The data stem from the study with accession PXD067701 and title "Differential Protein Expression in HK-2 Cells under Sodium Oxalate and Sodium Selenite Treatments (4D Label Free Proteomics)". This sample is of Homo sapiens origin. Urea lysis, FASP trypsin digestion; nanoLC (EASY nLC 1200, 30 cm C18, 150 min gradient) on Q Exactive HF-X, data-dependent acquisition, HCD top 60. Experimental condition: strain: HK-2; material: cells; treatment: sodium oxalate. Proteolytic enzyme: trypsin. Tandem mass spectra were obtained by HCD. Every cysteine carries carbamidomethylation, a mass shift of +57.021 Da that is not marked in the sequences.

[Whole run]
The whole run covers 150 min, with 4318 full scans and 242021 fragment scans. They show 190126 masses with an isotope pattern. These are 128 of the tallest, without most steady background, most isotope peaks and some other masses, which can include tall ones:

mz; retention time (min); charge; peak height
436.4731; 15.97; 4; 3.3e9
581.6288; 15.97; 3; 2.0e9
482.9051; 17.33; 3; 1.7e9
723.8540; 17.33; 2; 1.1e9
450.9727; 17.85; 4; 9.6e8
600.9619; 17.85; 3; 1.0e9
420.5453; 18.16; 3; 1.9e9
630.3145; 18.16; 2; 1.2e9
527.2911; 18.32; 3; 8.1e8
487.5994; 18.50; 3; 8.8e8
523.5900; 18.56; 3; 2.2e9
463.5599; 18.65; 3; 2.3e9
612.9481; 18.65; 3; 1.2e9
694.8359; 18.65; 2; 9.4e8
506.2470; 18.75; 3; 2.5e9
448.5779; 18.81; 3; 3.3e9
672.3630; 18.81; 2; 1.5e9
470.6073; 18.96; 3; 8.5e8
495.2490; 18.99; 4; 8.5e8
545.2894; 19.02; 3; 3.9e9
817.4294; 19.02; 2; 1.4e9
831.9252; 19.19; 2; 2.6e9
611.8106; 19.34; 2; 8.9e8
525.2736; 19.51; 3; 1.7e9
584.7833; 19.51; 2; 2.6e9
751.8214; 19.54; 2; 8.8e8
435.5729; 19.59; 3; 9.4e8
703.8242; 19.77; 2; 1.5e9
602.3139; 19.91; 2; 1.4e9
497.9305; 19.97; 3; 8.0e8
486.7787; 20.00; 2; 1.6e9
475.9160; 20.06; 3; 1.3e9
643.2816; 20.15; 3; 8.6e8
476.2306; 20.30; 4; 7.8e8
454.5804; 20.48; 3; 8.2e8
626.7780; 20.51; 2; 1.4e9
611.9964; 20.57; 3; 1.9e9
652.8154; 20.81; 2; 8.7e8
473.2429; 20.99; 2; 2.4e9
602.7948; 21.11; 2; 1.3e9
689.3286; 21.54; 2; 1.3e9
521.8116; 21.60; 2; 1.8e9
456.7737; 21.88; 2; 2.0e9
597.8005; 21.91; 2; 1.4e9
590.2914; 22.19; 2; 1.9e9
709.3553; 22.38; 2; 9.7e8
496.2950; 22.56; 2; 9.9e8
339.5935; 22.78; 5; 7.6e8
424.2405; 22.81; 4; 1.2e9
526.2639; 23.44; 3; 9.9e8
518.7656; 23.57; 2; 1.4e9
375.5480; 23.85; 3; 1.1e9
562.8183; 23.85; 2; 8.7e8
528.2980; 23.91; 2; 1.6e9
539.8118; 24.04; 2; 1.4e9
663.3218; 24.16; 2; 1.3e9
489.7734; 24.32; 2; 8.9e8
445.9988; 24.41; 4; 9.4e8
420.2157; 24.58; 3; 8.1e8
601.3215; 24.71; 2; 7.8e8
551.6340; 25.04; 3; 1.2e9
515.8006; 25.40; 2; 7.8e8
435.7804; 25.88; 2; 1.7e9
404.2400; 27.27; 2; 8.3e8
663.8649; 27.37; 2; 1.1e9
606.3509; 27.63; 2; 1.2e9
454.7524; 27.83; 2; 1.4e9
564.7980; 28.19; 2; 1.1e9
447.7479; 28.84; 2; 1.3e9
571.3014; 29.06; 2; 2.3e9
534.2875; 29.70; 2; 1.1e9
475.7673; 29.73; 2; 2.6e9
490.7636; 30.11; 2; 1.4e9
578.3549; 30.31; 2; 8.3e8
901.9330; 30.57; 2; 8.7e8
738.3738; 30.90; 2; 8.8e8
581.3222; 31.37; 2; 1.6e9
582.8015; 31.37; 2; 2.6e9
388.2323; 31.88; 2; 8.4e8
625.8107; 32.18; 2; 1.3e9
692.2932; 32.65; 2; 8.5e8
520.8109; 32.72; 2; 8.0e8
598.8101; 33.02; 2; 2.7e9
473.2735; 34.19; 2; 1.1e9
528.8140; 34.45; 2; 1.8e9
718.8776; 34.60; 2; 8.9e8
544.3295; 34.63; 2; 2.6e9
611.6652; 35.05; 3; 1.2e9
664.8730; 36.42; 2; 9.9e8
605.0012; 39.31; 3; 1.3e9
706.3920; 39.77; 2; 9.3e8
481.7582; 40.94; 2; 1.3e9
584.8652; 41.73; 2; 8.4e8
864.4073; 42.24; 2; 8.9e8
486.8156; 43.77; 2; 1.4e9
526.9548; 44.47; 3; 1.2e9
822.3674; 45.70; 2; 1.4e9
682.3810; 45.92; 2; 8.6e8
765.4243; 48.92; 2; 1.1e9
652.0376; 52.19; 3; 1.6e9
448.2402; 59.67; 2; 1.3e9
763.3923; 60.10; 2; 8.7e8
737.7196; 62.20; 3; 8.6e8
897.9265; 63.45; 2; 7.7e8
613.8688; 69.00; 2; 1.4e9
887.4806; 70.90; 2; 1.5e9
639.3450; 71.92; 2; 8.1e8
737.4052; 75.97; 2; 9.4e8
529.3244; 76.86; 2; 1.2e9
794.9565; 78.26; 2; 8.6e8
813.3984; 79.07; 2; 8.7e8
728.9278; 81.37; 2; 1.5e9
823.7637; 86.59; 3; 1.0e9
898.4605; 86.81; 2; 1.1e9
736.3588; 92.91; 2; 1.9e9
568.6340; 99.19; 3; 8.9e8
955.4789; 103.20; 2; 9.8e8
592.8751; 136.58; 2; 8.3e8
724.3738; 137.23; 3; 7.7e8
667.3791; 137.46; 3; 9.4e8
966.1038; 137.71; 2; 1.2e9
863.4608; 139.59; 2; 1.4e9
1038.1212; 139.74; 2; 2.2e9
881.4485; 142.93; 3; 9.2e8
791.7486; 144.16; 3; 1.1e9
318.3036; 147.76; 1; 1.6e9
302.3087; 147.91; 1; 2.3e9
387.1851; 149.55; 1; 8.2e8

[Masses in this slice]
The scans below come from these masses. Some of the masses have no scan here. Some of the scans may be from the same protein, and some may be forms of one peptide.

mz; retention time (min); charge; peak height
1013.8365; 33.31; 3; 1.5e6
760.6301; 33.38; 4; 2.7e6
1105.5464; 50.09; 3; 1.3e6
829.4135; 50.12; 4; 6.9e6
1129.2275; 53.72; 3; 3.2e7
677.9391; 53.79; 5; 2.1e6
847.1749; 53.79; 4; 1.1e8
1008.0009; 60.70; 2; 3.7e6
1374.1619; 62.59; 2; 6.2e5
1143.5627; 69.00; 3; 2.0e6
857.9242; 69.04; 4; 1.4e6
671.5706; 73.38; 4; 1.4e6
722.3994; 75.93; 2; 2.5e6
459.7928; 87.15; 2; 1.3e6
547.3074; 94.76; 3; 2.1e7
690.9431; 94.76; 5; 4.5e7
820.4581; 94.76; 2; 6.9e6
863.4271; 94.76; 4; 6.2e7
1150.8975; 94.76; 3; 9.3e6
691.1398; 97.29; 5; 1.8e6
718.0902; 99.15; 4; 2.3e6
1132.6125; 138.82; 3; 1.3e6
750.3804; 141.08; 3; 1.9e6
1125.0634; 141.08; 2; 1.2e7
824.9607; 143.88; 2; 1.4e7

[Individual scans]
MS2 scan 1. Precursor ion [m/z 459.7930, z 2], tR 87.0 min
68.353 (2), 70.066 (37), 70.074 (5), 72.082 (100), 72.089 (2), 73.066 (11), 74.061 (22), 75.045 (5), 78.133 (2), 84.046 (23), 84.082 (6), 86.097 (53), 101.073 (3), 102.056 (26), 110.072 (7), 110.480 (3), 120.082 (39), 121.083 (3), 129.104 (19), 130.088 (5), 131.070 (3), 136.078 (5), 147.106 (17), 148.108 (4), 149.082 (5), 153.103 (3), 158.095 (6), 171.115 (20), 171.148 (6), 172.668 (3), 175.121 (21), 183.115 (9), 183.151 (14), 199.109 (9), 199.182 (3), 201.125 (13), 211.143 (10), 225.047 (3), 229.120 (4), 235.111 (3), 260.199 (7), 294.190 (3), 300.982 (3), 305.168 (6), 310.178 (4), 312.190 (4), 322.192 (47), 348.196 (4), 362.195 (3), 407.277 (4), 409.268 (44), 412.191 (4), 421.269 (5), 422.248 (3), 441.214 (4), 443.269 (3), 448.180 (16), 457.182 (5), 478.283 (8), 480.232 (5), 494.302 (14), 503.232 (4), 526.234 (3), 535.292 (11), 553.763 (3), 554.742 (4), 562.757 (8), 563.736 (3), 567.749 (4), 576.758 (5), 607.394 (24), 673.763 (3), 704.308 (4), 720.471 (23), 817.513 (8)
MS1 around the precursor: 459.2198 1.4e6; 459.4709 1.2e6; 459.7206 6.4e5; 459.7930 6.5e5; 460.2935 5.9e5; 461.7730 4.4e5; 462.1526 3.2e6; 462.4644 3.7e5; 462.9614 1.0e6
Proposed sequence: TPLLSFLK (prob. 0.98)
Marked peaks: L/I immonium (86.097), y(7)(2+) (409.268), F immonium (120.082), P immonium (70.066), y(6) (720.471), a(1) (74.061), a(2) (171.115), y(1)-18 (129.104), y(4) (494.302), b(2) (199.109), y(2) (260.199), K-17 immonium (84.082), y(1)-17 (130.088), internal LSF (348.196)

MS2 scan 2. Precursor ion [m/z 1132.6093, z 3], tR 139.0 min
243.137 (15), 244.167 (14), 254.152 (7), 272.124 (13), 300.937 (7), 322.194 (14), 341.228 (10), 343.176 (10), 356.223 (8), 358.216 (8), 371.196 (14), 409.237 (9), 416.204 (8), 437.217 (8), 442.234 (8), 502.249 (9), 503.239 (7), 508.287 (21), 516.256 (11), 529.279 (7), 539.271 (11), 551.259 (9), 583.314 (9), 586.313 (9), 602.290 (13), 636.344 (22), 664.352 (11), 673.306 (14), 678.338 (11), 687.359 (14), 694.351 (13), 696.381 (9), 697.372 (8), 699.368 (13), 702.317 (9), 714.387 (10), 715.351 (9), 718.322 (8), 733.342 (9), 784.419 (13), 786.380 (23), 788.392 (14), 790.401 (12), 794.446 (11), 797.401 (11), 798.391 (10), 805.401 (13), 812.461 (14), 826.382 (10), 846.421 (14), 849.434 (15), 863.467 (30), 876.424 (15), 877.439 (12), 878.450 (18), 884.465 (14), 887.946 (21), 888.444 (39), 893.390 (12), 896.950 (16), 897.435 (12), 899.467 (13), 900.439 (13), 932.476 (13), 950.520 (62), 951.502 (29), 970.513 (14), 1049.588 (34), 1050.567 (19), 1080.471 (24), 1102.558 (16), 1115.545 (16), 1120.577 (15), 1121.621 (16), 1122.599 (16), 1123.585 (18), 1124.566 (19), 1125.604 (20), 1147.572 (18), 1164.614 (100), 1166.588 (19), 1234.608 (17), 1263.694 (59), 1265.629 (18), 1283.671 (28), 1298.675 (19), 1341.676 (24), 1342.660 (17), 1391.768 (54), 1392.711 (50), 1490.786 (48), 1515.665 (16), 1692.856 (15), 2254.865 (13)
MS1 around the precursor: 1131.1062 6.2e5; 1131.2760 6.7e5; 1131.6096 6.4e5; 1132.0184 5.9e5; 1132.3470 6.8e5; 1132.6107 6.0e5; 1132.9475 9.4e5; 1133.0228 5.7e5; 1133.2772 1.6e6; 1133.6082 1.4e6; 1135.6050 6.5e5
Proposed sequence: AEAVCAALLASHPTAEVTIVQVDVSNLQSVFR (prob. 0.98)
Marked peaks: y(10) (1164.614), y(8) (950.520), y(11) (1263.694), y(12) (1391.768), b(14) (1392.711), y(13) (1490.786), b(18)-18(2+) iso1 (888.444), y(9) (1049.588), y(7) (863.467), b(8) (786.380), y(5) (636.344), y(4) (508.287), b(18)-18(2+) (887.946), y(10)-17 (1147.572), b(18)(2+) (896.950), y(2) (322.194), b(4) (371.196), b(17)(2+) (846.421), b(7) (673.306), b(10) (970.513), y(12)-18(2+) (687.359), b(3) (272.124), b(9) (899.467), y(12)(2+) (696.381), internal VQVD (442.234)

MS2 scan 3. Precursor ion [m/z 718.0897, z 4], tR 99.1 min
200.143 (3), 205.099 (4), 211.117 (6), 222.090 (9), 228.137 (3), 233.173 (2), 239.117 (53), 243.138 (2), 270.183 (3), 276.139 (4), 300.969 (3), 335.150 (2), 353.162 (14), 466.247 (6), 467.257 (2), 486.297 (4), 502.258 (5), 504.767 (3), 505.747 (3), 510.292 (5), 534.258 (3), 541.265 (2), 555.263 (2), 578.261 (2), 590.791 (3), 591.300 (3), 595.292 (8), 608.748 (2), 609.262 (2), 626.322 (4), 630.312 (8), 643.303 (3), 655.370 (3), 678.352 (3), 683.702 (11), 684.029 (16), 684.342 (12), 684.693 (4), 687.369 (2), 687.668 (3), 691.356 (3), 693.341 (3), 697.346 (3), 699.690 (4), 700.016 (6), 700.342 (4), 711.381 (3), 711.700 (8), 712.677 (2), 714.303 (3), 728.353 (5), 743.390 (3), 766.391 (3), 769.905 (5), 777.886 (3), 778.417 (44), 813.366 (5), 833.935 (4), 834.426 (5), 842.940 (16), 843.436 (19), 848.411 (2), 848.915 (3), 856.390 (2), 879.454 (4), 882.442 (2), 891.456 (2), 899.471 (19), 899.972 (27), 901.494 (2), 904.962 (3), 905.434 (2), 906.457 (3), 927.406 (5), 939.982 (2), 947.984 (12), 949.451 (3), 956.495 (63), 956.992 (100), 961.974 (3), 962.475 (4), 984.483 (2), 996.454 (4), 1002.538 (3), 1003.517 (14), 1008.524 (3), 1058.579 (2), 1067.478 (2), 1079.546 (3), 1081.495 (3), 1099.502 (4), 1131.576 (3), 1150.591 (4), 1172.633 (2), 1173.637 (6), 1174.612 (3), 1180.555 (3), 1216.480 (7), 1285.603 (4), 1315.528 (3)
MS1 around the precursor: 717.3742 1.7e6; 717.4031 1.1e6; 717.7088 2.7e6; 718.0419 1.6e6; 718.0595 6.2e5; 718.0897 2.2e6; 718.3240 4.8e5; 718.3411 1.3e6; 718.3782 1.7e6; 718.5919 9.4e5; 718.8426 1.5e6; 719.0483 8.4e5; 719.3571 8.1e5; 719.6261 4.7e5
Proposed sequence: ANEFHDVNCEVVAVSVDSHFSHLAW (prob. 0.90)
Marked peaks: y(5)-18 (595.292), b(10) (1216.480), y(13)(2+) (728.353), b(7) (813.366), b(8) (927.406), y(11) (1285.603), y(9) (1099.502), y(1) (205.099), y(2) (276.139), y(11)(2+) (643.303), b(6) (714.303), y(10)-18(2+) (590.791), y(14)(2+) (777.886), y(10)-18 (1180.555), y(9)-18 (1081.495), b(11) (1315.528), b(10)(2+) (608.748), y(8) (984.483)

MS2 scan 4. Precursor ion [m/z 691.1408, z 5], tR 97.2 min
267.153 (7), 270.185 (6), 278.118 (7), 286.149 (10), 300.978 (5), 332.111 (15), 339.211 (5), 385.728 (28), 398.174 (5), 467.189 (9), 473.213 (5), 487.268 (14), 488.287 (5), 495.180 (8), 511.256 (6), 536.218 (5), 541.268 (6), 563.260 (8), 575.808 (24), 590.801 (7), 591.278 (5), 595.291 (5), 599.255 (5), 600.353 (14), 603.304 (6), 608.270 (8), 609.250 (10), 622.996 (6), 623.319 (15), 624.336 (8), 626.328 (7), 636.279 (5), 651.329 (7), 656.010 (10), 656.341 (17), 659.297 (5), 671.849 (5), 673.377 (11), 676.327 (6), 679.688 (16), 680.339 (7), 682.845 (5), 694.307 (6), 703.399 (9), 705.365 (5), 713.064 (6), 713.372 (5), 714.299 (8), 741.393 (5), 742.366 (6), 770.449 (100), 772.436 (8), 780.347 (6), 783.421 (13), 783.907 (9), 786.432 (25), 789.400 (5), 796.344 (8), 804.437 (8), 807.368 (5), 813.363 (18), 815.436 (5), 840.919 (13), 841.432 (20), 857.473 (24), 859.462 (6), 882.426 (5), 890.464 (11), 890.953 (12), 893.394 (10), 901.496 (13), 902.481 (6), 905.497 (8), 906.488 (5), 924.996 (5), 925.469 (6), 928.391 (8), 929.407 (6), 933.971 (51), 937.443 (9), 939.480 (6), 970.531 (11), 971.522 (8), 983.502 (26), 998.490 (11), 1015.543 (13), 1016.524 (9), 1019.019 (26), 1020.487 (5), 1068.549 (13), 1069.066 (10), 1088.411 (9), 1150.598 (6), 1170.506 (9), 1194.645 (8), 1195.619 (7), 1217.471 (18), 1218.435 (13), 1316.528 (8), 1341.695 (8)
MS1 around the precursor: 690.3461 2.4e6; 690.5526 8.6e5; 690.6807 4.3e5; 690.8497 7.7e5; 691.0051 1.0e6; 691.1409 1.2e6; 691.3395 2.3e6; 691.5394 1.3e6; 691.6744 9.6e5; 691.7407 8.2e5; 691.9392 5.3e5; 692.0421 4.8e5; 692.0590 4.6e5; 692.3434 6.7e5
Proposed sequence: ANEFHDVN[Deamidated]CEVVAVSVDSHFSHLAWINTPR (prob. 0.95)
Marked peaks: y(16)(2+) (933.971), y(17)(2+) (983.502), y(18)(2+) (1019.019), y(6) (786.432), y(7) (857.473), b(7) (813.363), b(10) (1217.471), y(17)(3+) iso1 (656.341), y(18)(3+) (679.688), y(4) (487.268), y(5) (600.353), y(14)(2+) (840.919), y(19)(2+) (1068.549), y(13)(2+) (783.421), y(15)(2+) (890.464), y(8) (970.531), y(17)(3+) (656.010), internal HDVN[Deamidated] (467.189), b(9) (1088.411), b(8) (928.391), y(10) (1194.645), b(6) (714.299), y(11) (1341.695), b(7)-17 (796.344), b(11) (1316.528), y(16)-17(2+) (925.469), internal VVA (270.185), b(7)-18(2+) (398.174), b(5) (599.255)

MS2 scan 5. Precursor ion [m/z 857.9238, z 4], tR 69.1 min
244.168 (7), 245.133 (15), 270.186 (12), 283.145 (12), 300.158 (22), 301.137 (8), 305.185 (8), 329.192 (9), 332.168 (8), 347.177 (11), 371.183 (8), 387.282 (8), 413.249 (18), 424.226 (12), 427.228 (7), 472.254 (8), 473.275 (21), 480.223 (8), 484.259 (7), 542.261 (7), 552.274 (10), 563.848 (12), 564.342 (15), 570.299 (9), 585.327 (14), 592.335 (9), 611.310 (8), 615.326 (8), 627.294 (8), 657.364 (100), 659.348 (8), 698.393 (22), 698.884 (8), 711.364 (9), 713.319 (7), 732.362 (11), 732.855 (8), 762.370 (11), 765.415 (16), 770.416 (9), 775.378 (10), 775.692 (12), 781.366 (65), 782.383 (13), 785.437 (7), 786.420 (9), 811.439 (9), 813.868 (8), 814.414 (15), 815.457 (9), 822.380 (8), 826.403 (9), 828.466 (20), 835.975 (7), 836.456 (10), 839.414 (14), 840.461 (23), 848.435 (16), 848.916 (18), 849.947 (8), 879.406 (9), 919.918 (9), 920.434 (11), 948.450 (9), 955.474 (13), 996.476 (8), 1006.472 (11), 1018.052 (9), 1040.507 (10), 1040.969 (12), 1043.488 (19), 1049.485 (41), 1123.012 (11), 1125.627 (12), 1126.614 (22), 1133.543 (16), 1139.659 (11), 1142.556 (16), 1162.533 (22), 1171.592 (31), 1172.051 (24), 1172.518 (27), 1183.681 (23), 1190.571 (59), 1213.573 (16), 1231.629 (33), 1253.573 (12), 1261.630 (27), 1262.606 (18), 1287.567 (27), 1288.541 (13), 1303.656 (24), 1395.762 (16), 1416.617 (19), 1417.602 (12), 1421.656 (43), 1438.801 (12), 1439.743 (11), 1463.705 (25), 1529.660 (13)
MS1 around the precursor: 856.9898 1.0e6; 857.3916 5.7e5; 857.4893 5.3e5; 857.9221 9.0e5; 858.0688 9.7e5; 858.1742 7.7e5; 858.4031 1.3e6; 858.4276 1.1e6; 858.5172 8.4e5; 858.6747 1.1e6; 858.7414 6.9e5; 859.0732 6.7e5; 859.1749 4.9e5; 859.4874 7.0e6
Proposed sequence: not identified

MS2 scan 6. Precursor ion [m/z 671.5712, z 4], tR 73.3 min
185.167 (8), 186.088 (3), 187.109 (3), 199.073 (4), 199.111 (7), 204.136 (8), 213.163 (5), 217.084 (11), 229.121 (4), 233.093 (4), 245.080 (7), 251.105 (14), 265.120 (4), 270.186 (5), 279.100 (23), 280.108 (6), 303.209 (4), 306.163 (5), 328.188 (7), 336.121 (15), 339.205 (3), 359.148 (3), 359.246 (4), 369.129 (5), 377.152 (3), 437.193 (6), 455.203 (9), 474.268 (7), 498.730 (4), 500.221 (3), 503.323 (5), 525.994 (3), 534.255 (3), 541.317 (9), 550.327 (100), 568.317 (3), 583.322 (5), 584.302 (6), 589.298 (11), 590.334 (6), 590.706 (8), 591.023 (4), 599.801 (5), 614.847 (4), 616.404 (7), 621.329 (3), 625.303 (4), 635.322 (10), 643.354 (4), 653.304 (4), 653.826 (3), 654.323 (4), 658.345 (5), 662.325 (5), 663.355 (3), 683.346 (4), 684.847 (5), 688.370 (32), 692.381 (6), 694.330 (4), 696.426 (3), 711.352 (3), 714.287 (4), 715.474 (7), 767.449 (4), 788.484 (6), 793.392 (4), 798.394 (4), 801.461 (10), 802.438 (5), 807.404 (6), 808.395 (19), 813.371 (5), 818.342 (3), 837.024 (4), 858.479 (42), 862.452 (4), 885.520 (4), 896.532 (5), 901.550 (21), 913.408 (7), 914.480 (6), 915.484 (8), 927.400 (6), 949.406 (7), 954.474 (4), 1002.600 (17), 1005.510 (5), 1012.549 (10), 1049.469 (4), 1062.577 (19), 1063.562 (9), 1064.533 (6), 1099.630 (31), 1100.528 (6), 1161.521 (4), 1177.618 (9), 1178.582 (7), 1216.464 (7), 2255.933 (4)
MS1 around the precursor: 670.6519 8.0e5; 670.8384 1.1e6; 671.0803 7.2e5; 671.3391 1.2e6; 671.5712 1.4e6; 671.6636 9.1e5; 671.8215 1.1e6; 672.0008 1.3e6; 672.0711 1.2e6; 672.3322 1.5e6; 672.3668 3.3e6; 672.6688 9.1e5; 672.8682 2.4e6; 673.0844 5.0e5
Compared with scan 3, this peptide measures about 186.07 Da lighter. Shared peaks include that scan's b(6), b(8) and b(10). Shifted by that mass, divided by the ion's charge: scan 3's y(8) to 798.394 (y(7) here), y(9) to 913.408 (y(8) here), y(13)(2+) to 635.322 (y(12)(2+) here), y(14)(2+) to 684.847 (y(13)(2+) here).
Proposed sequence: ANEFHDVNCEVVAVSVDSHFSHLA (prob. 0.90)
Marked peaks: y(12)(2+) (635.322), b(8)-18(2+) (455.203), b(10) (1216.464), y(8) (913.408), b(8) (927.400), y(11)(2+) (599.801), y(13)(2+) (684.847), y(7) (798.394), b(6) (714.287), b(2) (186.088), y(6) (711.352)

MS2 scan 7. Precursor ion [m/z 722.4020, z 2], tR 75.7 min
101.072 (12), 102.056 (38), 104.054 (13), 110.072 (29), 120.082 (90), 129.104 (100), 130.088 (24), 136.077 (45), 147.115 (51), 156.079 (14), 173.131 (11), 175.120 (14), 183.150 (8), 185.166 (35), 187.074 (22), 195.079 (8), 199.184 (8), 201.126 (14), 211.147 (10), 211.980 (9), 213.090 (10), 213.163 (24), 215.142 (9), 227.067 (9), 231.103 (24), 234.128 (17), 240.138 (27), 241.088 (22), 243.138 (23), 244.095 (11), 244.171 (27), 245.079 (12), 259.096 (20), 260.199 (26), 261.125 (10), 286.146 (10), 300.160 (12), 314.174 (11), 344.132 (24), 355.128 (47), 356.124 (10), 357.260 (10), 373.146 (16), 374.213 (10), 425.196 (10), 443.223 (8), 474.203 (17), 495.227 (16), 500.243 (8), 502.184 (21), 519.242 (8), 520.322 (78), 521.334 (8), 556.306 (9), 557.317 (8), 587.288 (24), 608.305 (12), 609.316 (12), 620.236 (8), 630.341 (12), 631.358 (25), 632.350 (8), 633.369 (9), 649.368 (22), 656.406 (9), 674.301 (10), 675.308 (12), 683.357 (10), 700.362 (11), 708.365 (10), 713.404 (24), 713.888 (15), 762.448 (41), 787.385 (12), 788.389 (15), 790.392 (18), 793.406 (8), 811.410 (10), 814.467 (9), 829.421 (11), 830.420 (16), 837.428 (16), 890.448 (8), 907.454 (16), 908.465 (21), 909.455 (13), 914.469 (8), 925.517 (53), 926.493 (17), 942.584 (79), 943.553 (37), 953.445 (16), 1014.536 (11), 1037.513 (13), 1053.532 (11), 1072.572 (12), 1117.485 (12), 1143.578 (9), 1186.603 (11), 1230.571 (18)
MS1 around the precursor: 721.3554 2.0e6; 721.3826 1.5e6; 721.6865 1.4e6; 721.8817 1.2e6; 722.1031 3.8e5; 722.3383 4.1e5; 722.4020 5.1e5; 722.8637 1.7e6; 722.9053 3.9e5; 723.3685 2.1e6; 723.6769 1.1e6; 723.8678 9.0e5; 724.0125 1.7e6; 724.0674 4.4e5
Proposed sequence: EDEKPLVLEMLK (prob. 0.99)
Marked peaks: y(1)-18 (129.104), y(8) (942.584), y(1) (147.115), a(1) (102.056), y(2) (260.199), y(1)-17 (130.088), y(11)-17(2+) (649.368), precursor-17(2+) (713.888), M immonium (104.054), b(2) (245.079), y(3)-17 (374.213), y(5) (633.369), b(2)-18 (227.067), b(7)-18 (793.406)

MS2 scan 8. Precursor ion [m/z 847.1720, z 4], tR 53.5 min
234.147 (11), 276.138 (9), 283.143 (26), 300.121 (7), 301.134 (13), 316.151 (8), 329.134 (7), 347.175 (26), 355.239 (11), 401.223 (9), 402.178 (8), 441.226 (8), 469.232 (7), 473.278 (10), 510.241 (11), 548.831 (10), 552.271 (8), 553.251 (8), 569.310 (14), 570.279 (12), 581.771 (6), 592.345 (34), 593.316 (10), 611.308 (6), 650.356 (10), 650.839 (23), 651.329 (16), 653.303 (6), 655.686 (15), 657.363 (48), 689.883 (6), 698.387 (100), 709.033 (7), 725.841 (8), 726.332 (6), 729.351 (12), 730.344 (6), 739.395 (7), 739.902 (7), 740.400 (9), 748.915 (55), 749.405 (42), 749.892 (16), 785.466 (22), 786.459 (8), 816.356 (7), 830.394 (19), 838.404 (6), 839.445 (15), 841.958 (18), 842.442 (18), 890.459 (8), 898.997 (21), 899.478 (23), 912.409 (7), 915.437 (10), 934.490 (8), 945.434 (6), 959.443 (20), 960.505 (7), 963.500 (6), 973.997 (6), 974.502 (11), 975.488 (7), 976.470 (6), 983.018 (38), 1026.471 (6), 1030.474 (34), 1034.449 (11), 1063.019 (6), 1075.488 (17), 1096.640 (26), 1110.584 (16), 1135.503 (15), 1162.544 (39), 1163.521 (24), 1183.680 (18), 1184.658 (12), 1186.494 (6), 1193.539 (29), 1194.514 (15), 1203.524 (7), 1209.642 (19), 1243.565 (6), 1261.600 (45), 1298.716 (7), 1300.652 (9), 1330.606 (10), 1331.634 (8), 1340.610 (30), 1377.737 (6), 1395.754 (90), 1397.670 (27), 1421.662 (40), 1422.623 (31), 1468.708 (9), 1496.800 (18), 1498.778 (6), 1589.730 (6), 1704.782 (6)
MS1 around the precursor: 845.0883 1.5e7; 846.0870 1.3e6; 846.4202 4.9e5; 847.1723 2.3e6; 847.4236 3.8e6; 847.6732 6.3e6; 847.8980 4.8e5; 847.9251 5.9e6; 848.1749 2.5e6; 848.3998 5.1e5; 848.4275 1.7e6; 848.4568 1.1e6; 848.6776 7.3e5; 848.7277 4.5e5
Proposed sequence: AFQYVETHGEVCPANWTPDSPTIKPSPAASK (prob. 0.99)
Marked peaks: y(14)(2+) (698.387), y(14) (1395.754), y(15)(2+) (748.915), y(7) (657.363), b(11) (1261.600), b(10) (1162.544), y(19)(2+) (983.018), y(12)(2+) (592.345), internal PAN (283.143), y(11) (1096.640), b(3) (347.175), y(8) (785.466), b(8)-17 (959.443), y(12) (1183.680), y(15) (1496.800), y(16)(2+) (841.958), y(19)(3+) (655.686), internal NW (301.134), b(4) (510.241), y(19)-17(2+) (974.502), y(2) (234.147), y(11)(2+) (548.831), y(5) (473.278), internal FQ (276.138), y(15)-17(2+) (740.400), y(17)-17(2+) (890.459), y(18)(2+) (934.490), internal PDS (300.121), y(15)-18(2+) (739.902), y(13) (1298.716), internal CPA (329.134), y(20)(3+) (709.033), internal PDSPTI (611.308), y(20)(2+) (1063.019), y(19)-18(2+) (973.997), b(8) (976.470), y(14)-18 (1377.737), b(16)(2+) (945.434), b(10)(2+) (581.771), b(14) (1589.730), b(11)-18 (1243.565), y(14)-17(2+) (689.883)
Probably mixed in: LLQFYAETCPAPER, 2+, precursor 847.93. Ions: b(3) (355.239), y(5) (569.310), y(7) (830.394), y(9) (1030.474), y(10) (1193.539), y(11) (1340.610)

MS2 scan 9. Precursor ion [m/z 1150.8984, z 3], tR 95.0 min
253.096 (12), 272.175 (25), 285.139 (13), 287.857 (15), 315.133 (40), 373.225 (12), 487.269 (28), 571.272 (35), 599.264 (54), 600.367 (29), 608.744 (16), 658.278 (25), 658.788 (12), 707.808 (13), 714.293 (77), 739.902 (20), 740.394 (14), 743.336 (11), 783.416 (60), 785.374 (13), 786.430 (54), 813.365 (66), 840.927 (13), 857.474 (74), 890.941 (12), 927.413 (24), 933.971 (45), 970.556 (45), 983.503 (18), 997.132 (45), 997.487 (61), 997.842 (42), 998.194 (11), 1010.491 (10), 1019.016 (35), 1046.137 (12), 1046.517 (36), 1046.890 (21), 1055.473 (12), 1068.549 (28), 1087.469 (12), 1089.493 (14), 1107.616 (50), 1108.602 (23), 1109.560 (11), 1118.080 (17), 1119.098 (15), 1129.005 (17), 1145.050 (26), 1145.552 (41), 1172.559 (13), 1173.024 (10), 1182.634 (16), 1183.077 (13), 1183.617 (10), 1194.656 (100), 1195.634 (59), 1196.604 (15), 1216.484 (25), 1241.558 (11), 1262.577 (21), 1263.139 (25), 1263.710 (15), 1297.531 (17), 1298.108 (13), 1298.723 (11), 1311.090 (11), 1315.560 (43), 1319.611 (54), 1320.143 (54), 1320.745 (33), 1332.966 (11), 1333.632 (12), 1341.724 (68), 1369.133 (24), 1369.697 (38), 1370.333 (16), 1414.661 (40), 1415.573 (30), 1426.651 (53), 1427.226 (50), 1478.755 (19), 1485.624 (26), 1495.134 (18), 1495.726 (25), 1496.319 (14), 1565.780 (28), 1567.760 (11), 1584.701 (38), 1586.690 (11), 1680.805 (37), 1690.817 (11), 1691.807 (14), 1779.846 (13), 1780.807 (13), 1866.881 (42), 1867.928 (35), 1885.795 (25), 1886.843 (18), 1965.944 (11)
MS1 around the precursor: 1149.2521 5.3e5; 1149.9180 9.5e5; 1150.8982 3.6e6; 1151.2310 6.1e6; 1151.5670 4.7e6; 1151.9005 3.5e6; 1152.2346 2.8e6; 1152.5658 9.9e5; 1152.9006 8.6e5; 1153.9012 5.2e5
Compared with scan 4, this peptide measures about 0.99 Da lighter. The peaks in common include scan 4's y(10), y(11), y(13)(2+), y(14)(2+), y(16)(2+), y(17)(2+), y(18)(2+) and y(19)(2+). Moved by the same mass: scan 4's b(8) to 927.413, b(10) to 1216.484, b(11) to 1315.560.
Proposed sequence: ANEFHDVNCEVVAVSVDSHFSHLAWINTPR (prob. 0.99)
Marked peaks: y(10) (1194.656), b(6) (714.293), y(7) (857.474), y(11) (1341.724), b(7) (813.365), y(13)(2+) (783.416), b(5) (599.264), y(6) (786.430), y(9) (1107.616), y(8) (970.556), y(16)(2+) (933.971), b(11) (1315.560), b(3) (315.133), b(14) (1584.701), y(14) (1680.805), a(5) (571.272), y(18)(2+) (1019.016), y(13) (1565.780), y(19)(2+) (1068.549), y(4) (487.269), b(13) (1485.624), b(10) (1216.484), b(11)(2+) (658.278), y(2) (272.175), b(8) (927.413), y(12)(2+) (739.902), y(12) (1478.755), y(17)(2+) (983.503), b(20)(2+) (1129.005), y(20)(2+) (1118.080), b(11)-18 (1297.531), b(10)(2+) (608.744), y(21)(2+) (1182.634), b(12)(2+) (707.808), y(14)(2+) (840.927), internal FH (285.139), b(19)(2+) (1055.473), internal HD (253.096), y(3) (373.225), b(13)(2+) (743.336), y(20)-17(2+) (1109.560), y(18)-17(2+) (1010.491)

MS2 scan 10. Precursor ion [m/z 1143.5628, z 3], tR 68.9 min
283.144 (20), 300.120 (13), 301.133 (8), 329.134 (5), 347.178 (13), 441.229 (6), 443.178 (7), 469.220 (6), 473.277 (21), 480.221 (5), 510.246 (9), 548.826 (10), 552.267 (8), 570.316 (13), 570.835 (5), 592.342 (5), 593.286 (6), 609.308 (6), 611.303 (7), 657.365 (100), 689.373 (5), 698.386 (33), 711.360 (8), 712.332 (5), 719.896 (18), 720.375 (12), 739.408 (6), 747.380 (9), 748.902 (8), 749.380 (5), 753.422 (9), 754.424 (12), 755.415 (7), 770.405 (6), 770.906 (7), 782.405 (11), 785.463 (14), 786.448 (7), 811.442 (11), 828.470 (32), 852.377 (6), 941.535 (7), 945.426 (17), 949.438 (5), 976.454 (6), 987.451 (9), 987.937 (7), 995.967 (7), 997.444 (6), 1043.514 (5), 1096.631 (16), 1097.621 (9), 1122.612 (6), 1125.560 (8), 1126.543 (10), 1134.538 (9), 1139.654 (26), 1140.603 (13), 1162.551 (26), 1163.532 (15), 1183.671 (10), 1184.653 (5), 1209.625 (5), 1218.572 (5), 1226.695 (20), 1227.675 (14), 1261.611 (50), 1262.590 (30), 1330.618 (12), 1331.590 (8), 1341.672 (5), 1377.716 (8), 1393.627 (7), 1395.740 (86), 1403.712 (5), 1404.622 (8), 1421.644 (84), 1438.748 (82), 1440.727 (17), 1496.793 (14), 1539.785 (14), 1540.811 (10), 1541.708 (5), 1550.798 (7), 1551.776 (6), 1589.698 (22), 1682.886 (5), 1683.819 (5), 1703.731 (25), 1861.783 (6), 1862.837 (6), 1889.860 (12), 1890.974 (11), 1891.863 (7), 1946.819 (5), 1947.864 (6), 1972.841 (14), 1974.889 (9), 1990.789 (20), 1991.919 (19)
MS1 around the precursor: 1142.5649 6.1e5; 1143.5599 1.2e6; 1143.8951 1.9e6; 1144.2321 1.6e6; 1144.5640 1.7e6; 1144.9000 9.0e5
Proposed sequence: AFQYVETHGEVCPANWTPDSPTIK[Carbamyl]PSPAASK (prob. 0.35)
Marked peaks: y(7) (657.365), y(14) (1438.748), y(8) (828.470), y(11) (1139.654), b(15) (1703.731), b(14) (1589.698), y(5) (473.277), y(12) (1226.695), b(16)(2+) (945.426), y(15) (1539.785), b(17)-18 (1972.841), y(11)(2+) (570.316), internal PDS (300.120), b(3) (347.178), b(16) (1889.860), y(8)-17 (811.442), y(21)-17(2+) (1125.560), y(14)-17(2+) (711.360), y(15)(2+) iso1 (770.906), internal PDSPTI (611.303), y(9) (941.535), b(15)(2+) (852.377), internal PANW (469.220), y(11)-17 (1122.612), y(15)(2+) (770.405), b(5) (609.308), b(8) (976.454), b(8)-17(2+) (480.221), y(28)(2+) (1541.708), y(12)-17 (1209.625), y(23)-17(2+) (1218.572)

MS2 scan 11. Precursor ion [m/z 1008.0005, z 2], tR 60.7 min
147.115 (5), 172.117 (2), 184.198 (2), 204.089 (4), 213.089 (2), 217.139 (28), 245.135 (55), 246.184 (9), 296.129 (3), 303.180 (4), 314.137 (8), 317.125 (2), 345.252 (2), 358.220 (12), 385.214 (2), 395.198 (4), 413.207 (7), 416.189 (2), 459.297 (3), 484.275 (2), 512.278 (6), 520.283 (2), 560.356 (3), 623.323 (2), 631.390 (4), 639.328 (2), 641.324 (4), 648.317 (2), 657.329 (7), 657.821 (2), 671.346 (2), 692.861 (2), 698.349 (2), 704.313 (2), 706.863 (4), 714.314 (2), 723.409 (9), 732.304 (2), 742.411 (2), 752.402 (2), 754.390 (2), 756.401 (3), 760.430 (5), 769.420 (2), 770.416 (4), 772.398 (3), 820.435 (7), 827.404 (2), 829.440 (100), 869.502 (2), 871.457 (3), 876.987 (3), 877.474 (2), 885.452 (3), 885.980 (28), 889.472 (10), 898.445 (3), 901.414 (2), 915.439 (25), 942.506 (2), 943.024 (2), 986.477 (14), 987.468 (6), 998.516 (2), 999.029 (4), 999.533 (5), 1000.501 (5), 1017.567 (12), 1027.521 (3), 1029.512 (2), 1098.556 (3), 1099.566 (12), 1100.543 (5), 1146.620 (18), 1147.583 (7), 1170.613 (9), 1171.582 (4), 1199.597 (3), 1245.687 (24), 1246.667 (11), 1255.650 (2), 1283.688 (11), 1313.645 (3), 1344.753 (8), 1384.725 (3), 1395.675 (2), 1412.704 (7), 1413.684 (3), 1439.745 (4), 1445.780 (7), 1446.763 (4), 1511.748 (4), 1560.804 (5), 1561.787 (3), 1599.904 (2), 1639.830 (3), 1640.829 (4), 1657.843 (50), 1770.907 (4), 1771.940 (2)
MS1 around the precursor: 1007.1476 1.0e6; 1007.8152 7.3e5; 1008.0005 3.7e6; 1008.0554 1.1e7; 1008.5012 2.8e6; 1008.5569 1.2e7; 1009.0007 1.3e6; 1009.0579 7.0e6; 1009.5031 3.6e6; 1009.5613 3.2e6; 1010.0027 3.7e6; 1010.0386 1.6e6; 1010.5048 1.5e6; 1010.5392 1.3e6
Proposed sequence: GSGDVCGVLALAPGTNAGDGAR (prob. 0.90)
Marked peaks: y(10) (915.439), y(11) (986.477), y(12) (1099.566), y(14) (1283.688), y(13) (1170.613), b(12) (1100.543), y(3) (303.180), y(16) (1439.745), y(19)-18(2+) (898.445), b(5) (416.189), b(8) (732.304), b(11) (1029.512), a(8) (704.313)

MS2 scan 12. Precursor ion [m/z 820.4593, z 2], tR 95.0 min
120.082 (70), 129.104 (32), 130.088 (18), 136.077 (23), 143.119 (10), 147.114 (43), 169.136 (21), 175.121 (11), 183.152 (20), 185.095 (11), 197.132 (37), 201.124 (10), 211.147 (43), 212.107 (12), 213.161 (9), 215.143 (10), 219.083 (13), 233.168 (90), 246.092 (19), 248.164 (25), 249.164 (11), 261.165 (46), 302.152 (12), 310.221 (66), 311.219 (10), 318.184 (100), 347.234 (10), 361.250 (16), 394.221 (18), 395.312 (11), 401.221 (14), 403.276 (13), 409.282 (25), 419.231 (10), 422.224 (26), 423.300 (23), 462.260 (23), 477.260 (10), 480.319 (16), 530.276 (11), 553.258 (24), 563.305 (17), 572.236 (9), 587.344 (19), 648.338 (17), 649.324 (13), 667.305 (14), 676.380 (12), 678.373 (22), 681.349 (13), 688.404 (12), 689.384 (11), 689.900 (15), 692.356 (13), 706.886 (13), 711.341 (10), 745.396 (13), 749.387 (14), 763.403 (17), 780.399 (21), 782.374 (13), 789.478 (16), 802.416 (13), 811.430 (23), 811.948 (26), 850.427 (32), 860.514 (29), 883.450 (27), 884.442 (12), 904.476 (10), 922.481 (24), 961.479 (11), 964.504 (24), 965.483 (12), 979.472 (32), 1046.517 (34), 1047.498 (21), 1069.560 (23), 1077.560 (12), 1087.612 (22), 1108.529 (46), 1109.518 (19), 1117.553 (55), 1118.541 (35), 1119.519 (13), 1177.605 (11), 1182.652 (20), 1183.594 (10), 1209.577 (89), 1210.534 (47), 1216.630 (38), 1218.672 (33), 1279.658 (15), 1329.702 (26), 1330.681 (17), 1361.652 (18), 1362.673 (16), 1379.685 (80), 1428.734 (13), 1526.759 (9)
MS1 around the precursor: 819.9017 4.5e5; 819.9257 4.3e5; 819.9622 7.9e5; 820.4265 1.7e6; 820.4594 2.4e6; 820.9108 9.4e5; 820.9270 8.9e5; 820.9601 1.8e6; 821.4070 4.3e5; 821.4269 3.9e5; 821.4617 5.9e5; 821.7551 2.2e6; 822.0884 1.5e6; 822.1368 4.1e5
Proposed sequence: GGLGHMNIALLSDLTK (prob. 0.99)
Marked peaks: y(1) (147.114), y(11) (1218.672), y(1)-18 (129.104), y(8) (860.514), precursor-17(2+) (811.948), b(5) (422.224), y(2) (248.164), b(6) (553.258), b(10) (964.504), precursor-18(2+) (811.430), y(12)(2+) (678.373), b(8) (780.399), a(5) (394.221), y(1)-17 (130.088), y(5) (563.305), y(3) (361.250), y(7) (789.478), b(13) (1279.658), b(7) (667.305), y(13)(2+) (706.886), y(6) (676.380)

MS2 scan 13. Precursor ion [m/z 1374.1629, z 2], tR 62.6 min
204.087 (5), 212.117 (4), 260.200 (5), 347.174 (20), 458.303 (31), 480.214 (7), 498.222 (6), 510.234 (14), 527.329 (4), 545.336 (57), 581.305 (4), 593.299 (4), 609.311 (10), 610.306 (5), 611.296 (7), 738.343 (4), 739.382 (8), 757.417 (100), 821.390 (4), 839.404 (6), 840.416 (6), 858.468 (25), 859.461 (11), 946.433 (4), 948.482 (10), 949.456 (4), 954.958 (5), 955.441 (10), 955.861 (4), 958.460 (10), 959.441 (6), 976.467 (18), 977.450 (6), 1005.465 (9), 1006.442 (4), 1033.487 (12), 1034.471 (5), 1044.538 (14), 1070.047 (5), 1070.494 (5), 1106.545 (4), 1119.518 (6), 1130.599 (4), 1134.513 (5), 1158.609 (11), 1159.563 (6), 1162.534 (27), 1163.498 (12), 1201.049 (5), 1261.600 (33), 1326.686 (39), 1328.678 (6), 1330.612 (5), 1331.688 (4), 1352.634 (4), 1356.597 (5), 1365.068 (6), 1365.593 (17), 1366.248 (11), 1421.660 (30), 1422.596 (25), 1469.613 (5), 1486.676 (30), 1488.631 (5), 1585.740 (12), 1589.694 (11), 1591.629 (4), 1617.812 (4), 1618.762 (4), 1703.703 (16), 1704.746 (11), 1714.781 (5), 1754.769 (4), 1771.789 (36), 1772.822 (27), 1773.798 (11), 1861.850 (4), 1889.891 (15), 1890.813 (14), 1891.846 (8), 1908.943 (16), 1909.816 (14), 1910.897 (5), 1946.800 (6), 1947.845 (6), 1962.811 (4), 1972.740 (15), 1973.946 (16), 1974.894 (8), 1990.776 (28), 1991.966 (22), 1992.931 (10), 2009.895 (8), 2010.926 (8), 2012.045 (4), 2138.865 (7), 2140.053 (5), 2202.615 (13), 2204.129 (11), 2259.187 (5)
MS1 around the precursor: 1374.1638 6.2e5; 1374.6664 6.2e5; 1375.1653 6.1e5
Relative to scan 8, the neutral mass is about 638.35 Da lighter. The peaks in common include scan 8's b(3), b(4), b(8), b(10) and b(11). Shifted by that mass: that scan's y(11) to 458.303 (y(4) here), y(12) to 545.336 (y(5) here), y(14) to 757.417 (y(7) here), y(15) to 858.468 (y(8) here).
Proposed sequence: AFQYVETHGEVCPANWTPDSPTIK (prob. 0.99)
Marked peaks: y(7) (757.417), y(5) (545.336), y(12) (1326.686), b(11) (1261.600), y(4) (458.303), y(13) (1486.676), b(10) (1162.534), y(8) (858.468), y(18)-18 (1991.966), b(3) (347.174), b(8) (976.467), y(17) (1908.943), b(4) (510.234), y(9) (1044.538), y(14) (1585.740), b(9) (1033.487), y(10) (1158.609), b(14) (1589.694), b(5) (609.311), y(18)-17 (1992.931), b(8)-18 (958.460), y(18)(2+) (1005.465), y(17)-17 (1891.846), b(8)-17 (959.441), y(20)(2+) (1119.518), internal PDSPT (498.222), b(7) (839.404), y(2) (260.200), y(21)(2+) (1201.049), y(15) (1714.781), y(17)(2+) (954.958), y(5)-18 (527.329), b(6) (738.343), y(17)-17(2+) (946.433), b(7)-18 (821.390)

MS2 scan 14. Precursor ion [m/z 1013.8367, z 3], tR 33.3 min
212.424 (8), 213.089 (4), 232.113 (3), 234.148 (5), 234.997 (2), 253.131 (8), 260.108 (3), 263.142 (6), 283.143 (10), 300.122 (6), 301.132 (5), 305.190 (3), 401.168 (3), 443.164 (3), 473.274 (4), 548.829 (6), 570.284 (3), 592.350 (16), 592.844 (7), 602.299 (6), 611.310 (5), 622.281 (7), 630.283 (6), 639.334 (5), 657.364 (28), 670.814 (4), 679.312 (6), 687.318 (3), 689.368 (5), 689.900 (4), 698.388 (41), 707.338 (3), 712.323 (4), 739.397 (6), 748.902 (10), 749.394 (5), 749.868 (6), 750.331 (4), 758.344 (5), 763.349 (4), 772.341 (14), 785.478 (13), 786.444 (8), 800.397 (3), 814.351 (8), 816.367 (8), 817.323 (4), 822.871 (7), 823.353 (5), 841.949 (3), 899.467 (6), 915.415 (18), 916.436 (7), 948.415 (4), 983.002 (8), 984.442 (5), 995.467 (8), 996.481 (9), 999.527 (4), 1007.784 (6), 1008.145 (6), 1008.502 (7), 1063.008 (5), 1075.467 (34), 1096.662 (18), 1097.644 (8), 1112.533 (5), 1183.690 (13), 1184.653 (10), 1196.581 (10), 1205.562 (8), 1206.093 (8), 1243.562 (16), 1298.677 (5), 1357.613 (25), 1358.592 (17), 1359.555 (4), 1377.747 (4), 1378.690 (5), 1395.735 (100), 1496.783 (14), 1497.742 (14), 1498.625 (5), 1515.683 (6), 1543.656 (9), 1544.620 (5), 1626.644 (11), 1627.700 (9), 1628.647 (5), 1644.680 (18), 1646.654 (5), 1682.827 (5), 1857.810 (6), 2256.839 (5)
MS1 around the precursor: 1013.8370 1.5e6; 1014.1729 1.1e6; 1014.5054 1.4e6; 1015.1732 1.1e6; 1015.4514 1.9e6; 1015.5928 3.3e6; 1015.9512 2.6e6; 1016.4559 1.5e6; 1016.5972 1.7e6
Relative to scan 8, this peptide measures about 346.17 Da lighter. Recurring here: scan 8's y(12)(2+), y(14), y(14)(2+), y(15), y(15)(2+), y(16)(2+), y(19)(2+) and y(20)(2+). Shifted by that mass, divided by the ion's charge: that scan's b(10) to 816.367 (b(7) here), b(11) to 915.415 (b(8) here), b(14) to 1243.562 (b(11) here), b(16)(2+) to 772.341 (b(13)(2+) here).
Proposed sequence: YVETHGEVCPANWTPDSPTIKPSPAASK (prob. 0.99)
Marked peaks: y(14) (1395.735), y(14)(2+) (698.388), b(9) (1075.467), y(7) (657.364), b(12) (1357.613), y(11) (1096.662), b(14) (1644.680), b(8) (915.415), y(12)(2+) (592.350), b(11) (1243.562), b(13)(2+) (772.341), y(15) (1496.783), y(12) (1183.690), y(15)(2+) (748.902), y(23)-18(2+) (1196.581), internal PAN (283.143), b(13) (1543.656), b(14)-17 (1627.700), b(7) (816.367), y(19)(2+) (983.002), b(14)-17(2+) (814.351), b(14)(2+) (822.871), b(11)(2+) (622.281), b(2) (263.142), y(11)(2+) (548.829), b(12)(2+) (679.312), a(13) (1515.683), b(5) (630.283), internal PDS (300.122), a(5) (602.299), precursor-17(3+) (1008.145), y(13) (1298.677), internal NW (301.132), y(2) (234.148), y(14)-18(2+) (689.368), y(7)-18 (639.334), internal PDSPTI (611.310), y(20)(2+) (1063.008), y(5) (473.274), b(13)-18(2+) (763.349), y(14)-18 (1377.747), internal PD (213.089), b(6) (687.318), y(16)(2+) (841.949), internal VC-28 (232.113), y(3) (305.190), internal VC (260.108), internal TPDS (401.168)

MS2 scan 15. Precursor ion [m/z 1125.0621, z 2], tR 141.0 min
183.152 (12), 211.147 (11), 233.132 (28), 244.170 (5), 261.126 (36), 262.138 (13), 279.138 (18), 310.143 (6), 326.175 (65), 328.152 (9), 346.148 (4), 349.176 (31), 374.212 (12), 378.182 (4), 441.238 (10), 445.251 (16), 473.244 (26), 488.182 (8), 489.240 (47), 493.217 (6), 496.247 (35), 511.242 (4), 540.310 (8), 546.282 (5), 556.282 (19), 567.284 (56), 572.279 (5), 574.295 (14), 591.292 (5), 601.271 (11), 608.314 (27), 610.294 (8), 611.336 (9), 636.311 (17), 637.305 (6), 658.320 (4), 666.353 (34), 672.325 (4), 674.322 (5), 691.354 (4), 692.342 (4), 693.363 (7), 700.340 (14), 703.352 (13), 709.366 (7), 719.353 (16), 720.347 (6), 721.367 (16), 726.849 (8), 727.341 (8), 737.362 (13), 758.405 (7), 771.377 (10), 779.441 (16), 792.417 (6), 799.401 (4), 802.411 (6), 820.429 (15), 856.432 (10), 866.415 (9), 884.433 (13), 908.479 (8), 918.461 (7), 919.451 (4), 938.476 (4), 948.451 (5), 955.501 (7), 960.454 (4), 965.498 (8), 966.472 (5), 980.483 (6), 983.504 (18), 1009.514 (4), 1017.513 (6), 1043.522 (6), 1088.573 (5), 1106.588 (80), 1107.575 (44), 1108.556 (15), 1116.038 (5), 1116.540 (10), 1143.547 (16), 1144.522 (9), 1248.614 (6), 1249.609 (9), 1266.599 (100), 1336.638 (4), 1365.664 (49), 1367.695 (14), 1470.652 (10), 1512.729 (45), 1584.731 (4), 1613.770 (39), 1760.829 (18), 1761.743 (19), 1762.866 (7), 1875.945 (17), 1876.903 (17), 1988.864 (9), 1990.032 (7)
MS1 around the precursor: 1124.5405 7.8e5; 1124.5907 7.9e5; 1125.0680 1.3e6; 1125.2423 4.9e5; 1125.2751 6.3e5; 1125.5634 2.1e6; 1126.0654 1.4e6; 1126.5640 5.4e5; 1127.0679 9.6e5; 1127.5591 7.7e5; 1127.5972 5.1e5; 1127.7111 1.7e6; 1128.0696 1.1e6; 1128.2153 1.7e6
Proposed sequence: YPLDFTFVCPTEIVAFSDK (prob. 0.99)
Marked peaks: y(11) (1266.599), y(10) (1106.588), internal PLD (326.175), y(5) (567.284), y(12) (1365.664), b(4) (489.240), y(13) (1512.729), y(14) (1613.770), b(2) (261.126), y(4) (496.247), y(6) (666.353), y(3) (349.176), a(2) (233.132), a(5) (608.314), internal PLDF (473.244), b(8) (983.504), b(5) (636.311), y(7) (779.441), b(9) (1143.547), b(6)-18 (719.353), internal PLDFTF (721.367), internal PLDFT (574.295), b(6) (737.362), y(2) (262.138), b(7) (884.433), internal PL-28 (183.152), b(3) (374.212), internal PL (211.147), a(7) (856.432), internal PTEI (441.238), precursor-17(2+) (1116.540), b(12) (1470.652), b(7)-18 (866.415), internal PTE (328.152), y(11)-17 (1249.609), b(8)-18 (965.498), internal PTEIV (540.310), y(8) (908.479), a(6) (709.366), a(8) (955.501), y(11)-18 (1248.614), internal PTE-18 (310.143), y(18)(2+) (1043.522), precursor-18(2+) (1116.038), y(10)-18 (1088.573), y(9) (1009.514)

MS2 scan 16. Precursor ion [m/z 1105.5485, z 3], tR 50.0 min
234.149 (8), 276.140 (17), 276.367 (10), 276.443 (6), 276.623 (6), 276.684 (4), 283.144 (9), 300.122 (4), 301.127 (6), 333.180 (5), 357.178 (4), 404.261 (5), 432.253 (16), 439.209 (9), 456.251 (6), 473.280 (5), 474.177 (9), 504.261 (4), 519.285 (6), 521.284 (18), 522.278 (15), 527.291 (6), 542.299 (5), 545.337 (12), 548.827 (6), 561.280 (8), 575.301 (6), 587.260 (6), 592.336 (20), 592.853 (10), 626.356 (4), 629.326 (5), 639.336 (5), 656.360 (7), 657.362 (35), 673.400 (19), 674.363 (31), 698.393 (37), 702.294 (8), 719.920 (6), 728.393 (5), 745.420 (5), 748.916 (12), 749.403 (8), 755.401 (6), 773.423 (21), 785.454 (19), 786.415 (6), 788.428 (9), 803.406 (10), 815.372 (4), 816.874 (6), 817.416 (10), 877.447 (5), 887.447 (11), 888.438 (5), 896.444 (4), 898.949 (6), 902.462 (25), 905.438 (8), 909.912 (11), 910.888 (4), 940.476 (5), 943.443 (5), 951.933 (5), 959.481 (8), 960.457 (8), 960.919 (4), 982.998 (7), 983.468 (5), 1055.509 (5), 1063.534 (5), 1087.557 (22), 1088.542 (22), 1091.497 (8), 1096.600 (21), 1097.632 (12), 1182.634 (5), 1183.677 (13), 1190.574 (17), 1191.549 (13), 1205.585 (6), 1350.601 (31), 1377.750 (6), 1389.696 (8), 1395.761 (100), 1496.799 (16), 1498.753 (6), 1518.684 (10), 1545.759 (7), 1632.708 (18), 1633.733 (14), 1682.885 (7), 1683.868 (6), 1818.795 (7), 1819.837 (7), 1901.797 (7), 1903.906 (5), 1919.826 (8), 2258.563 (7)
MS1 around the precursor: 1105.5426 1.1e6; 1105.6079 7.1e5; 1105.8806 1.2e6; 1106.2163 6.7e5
Compared with scan 8, the neutral mass is about 71.04 Da lighter. The peaks in common include scan 8's y(11)(2+), y(12), y(12)(2+), y(14), y(14)(2+), y(15), y(15)(2+) and y(19)(2+). Moved by the same mass: scan 8's b(3) to 276.140 (b(2) here), b(4) to 439.209 (b(3) here), b(8) to 905.438 (b(7) here), b(10) to 1091.497 (b(9) here), b(11) to 1190.574 (b(10) here).
Proposed sequence: FQYVETHGEVCPANWTPDSPTIKPSPAASK (prob. 0.90)
Marked peaks: y(14) (1395.761), y(14)(2+) (698.393), y(7) (657.362), b(11) (1350.601), y(12)(2+) (592.336), y(8) (785.454), b(14) (1632.708), b(2) (276.140), b(10) (1190.574), y(15) (1496.799), y(12) (1183.677), y(15)(2+) (748.916), b(15)(2+) (909.912), b(13) (1518.684), b(3) (439.209), internal PAN (283.144), b(9) (1091.497), y(27)(3+) (959.481), b(7) (905.438), y(2) (234.149), b(16) (1919.826), b(15) (1818.795), y(19)(2+) (982.998), b(16)-18 (1901.797), y(16) (1682.885), y(5)-17 (456.251), y(11)(2+) (548.827), y(23)(2+) (1205.585), b(14)(2+) (816.874), b(10)-17(2+) (587.260), y(17)(2+) (898.949), y(14)-18 (1377.750), b(16)-17(2+) (951.933), y(7)-18 (639.336), y(5) (473.280), y(6)-18 (542.299), internal PDS (300.122)

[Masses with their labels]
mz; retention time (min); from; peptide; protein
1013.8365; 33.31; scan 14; YVETHGEVCPANWTPDSPTIKPSPAASK; PRDX3
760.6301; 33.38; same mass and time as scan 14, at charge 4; YVETHGEVCPANWTPDSPTIKPSPAASK; PRDX3
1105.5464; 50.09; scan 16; FQYVETHGEVCPANWTPDSPTIKPSPAASK; PRDX3
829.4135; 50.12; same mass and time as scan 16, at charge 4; FQYVETHGEVCPANWTPDSPTIKPSPAASK; PRDX3
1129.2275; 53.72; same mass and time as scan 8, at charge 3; AFQYVETHGEVCPANWTPDSPTIKPSPAASK; PRDX3
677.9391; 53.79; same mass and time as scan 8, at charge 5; AFQYVETHGEVCPANWTPDSPTIKPSPAASK; PRDX3
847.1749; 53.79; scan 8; AFQYVETHGEVCPANWTPDSPTIKPSPAASK; PRDX3
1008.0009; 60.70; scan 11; GSGDVCGVLALAPGTNAGDGAR; NAT14
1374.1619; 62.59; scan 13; AFQYVETHGEVCPANWTPDSPTIK; PRDX3
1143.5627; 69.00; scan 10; AFQYVETHGEVCPANWTPDSPTIK[Carbamyl]PSPAASK (only a guess); PRDX3, if the peptide is right
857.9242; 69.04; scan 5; unknown; -
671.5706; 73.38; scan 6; ANEFHDVNCEVVAVSVDSHFSHLA; PRDX3
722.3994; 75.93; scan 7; EDEKPLVLEMLK; NAT14
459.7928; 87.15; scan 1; TPLLSFLK; UPF3B
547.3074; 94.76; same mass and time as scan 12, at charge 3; GGLGHMNIALLSDLTK; PRDX3
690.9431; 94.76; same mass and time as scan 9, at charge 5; ANEFHDVNCEVVAVSVDSHFSHLAWINTPR; PRDX3
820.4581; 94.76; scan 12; GGLGHMNIALLSDLTK; PRDX3
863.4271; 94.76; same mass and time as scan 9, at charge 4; ANEFHDVNCEVVAVSVDSHFSHLAWINTPR; PRDX3
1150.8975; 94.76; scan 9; ANEFHDVNCEVVAVSVDSHFSHLAWINTPR; PRDX3
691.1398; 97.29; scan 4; ANEFHDVN[Deamidated]CEVVAVSVDSHFSHLAWINTPR; PRDX3
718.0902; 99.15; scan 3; ANEFHDVNCEVVAVSVDSHFSHLAW; PRDX3
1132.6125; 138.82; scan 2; AEAVCAALLASHPTAEVTIVQVDVSNLQSVFR; HSD17B7
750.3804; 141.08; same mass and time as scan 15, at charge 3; YPLDFTFVCPTEIVAFSDK; PRDX3
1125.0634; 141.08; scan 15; YPLDFTFVCPTEIVAFSDK; PRDX3
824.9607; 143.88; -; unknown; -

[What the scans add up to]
- Scans 3, 4, 6, 8, 9, 12, 13, 14, 15 and 16: 9 peptides of Thioredoxin-dependent peroxide reductase, mitochondrial (PRDX3, P30048). These scans cover residues 100-148, 151-166 and 218-248 of its 256 residues. Scan 10 may belong here too.
- Scans 7 and 11: 2 peptides of Probable N-acetyltransferase 14 (NAT14, Q8WUY8). These scans cover residues 13-24 and 103-124 of its 206 residues.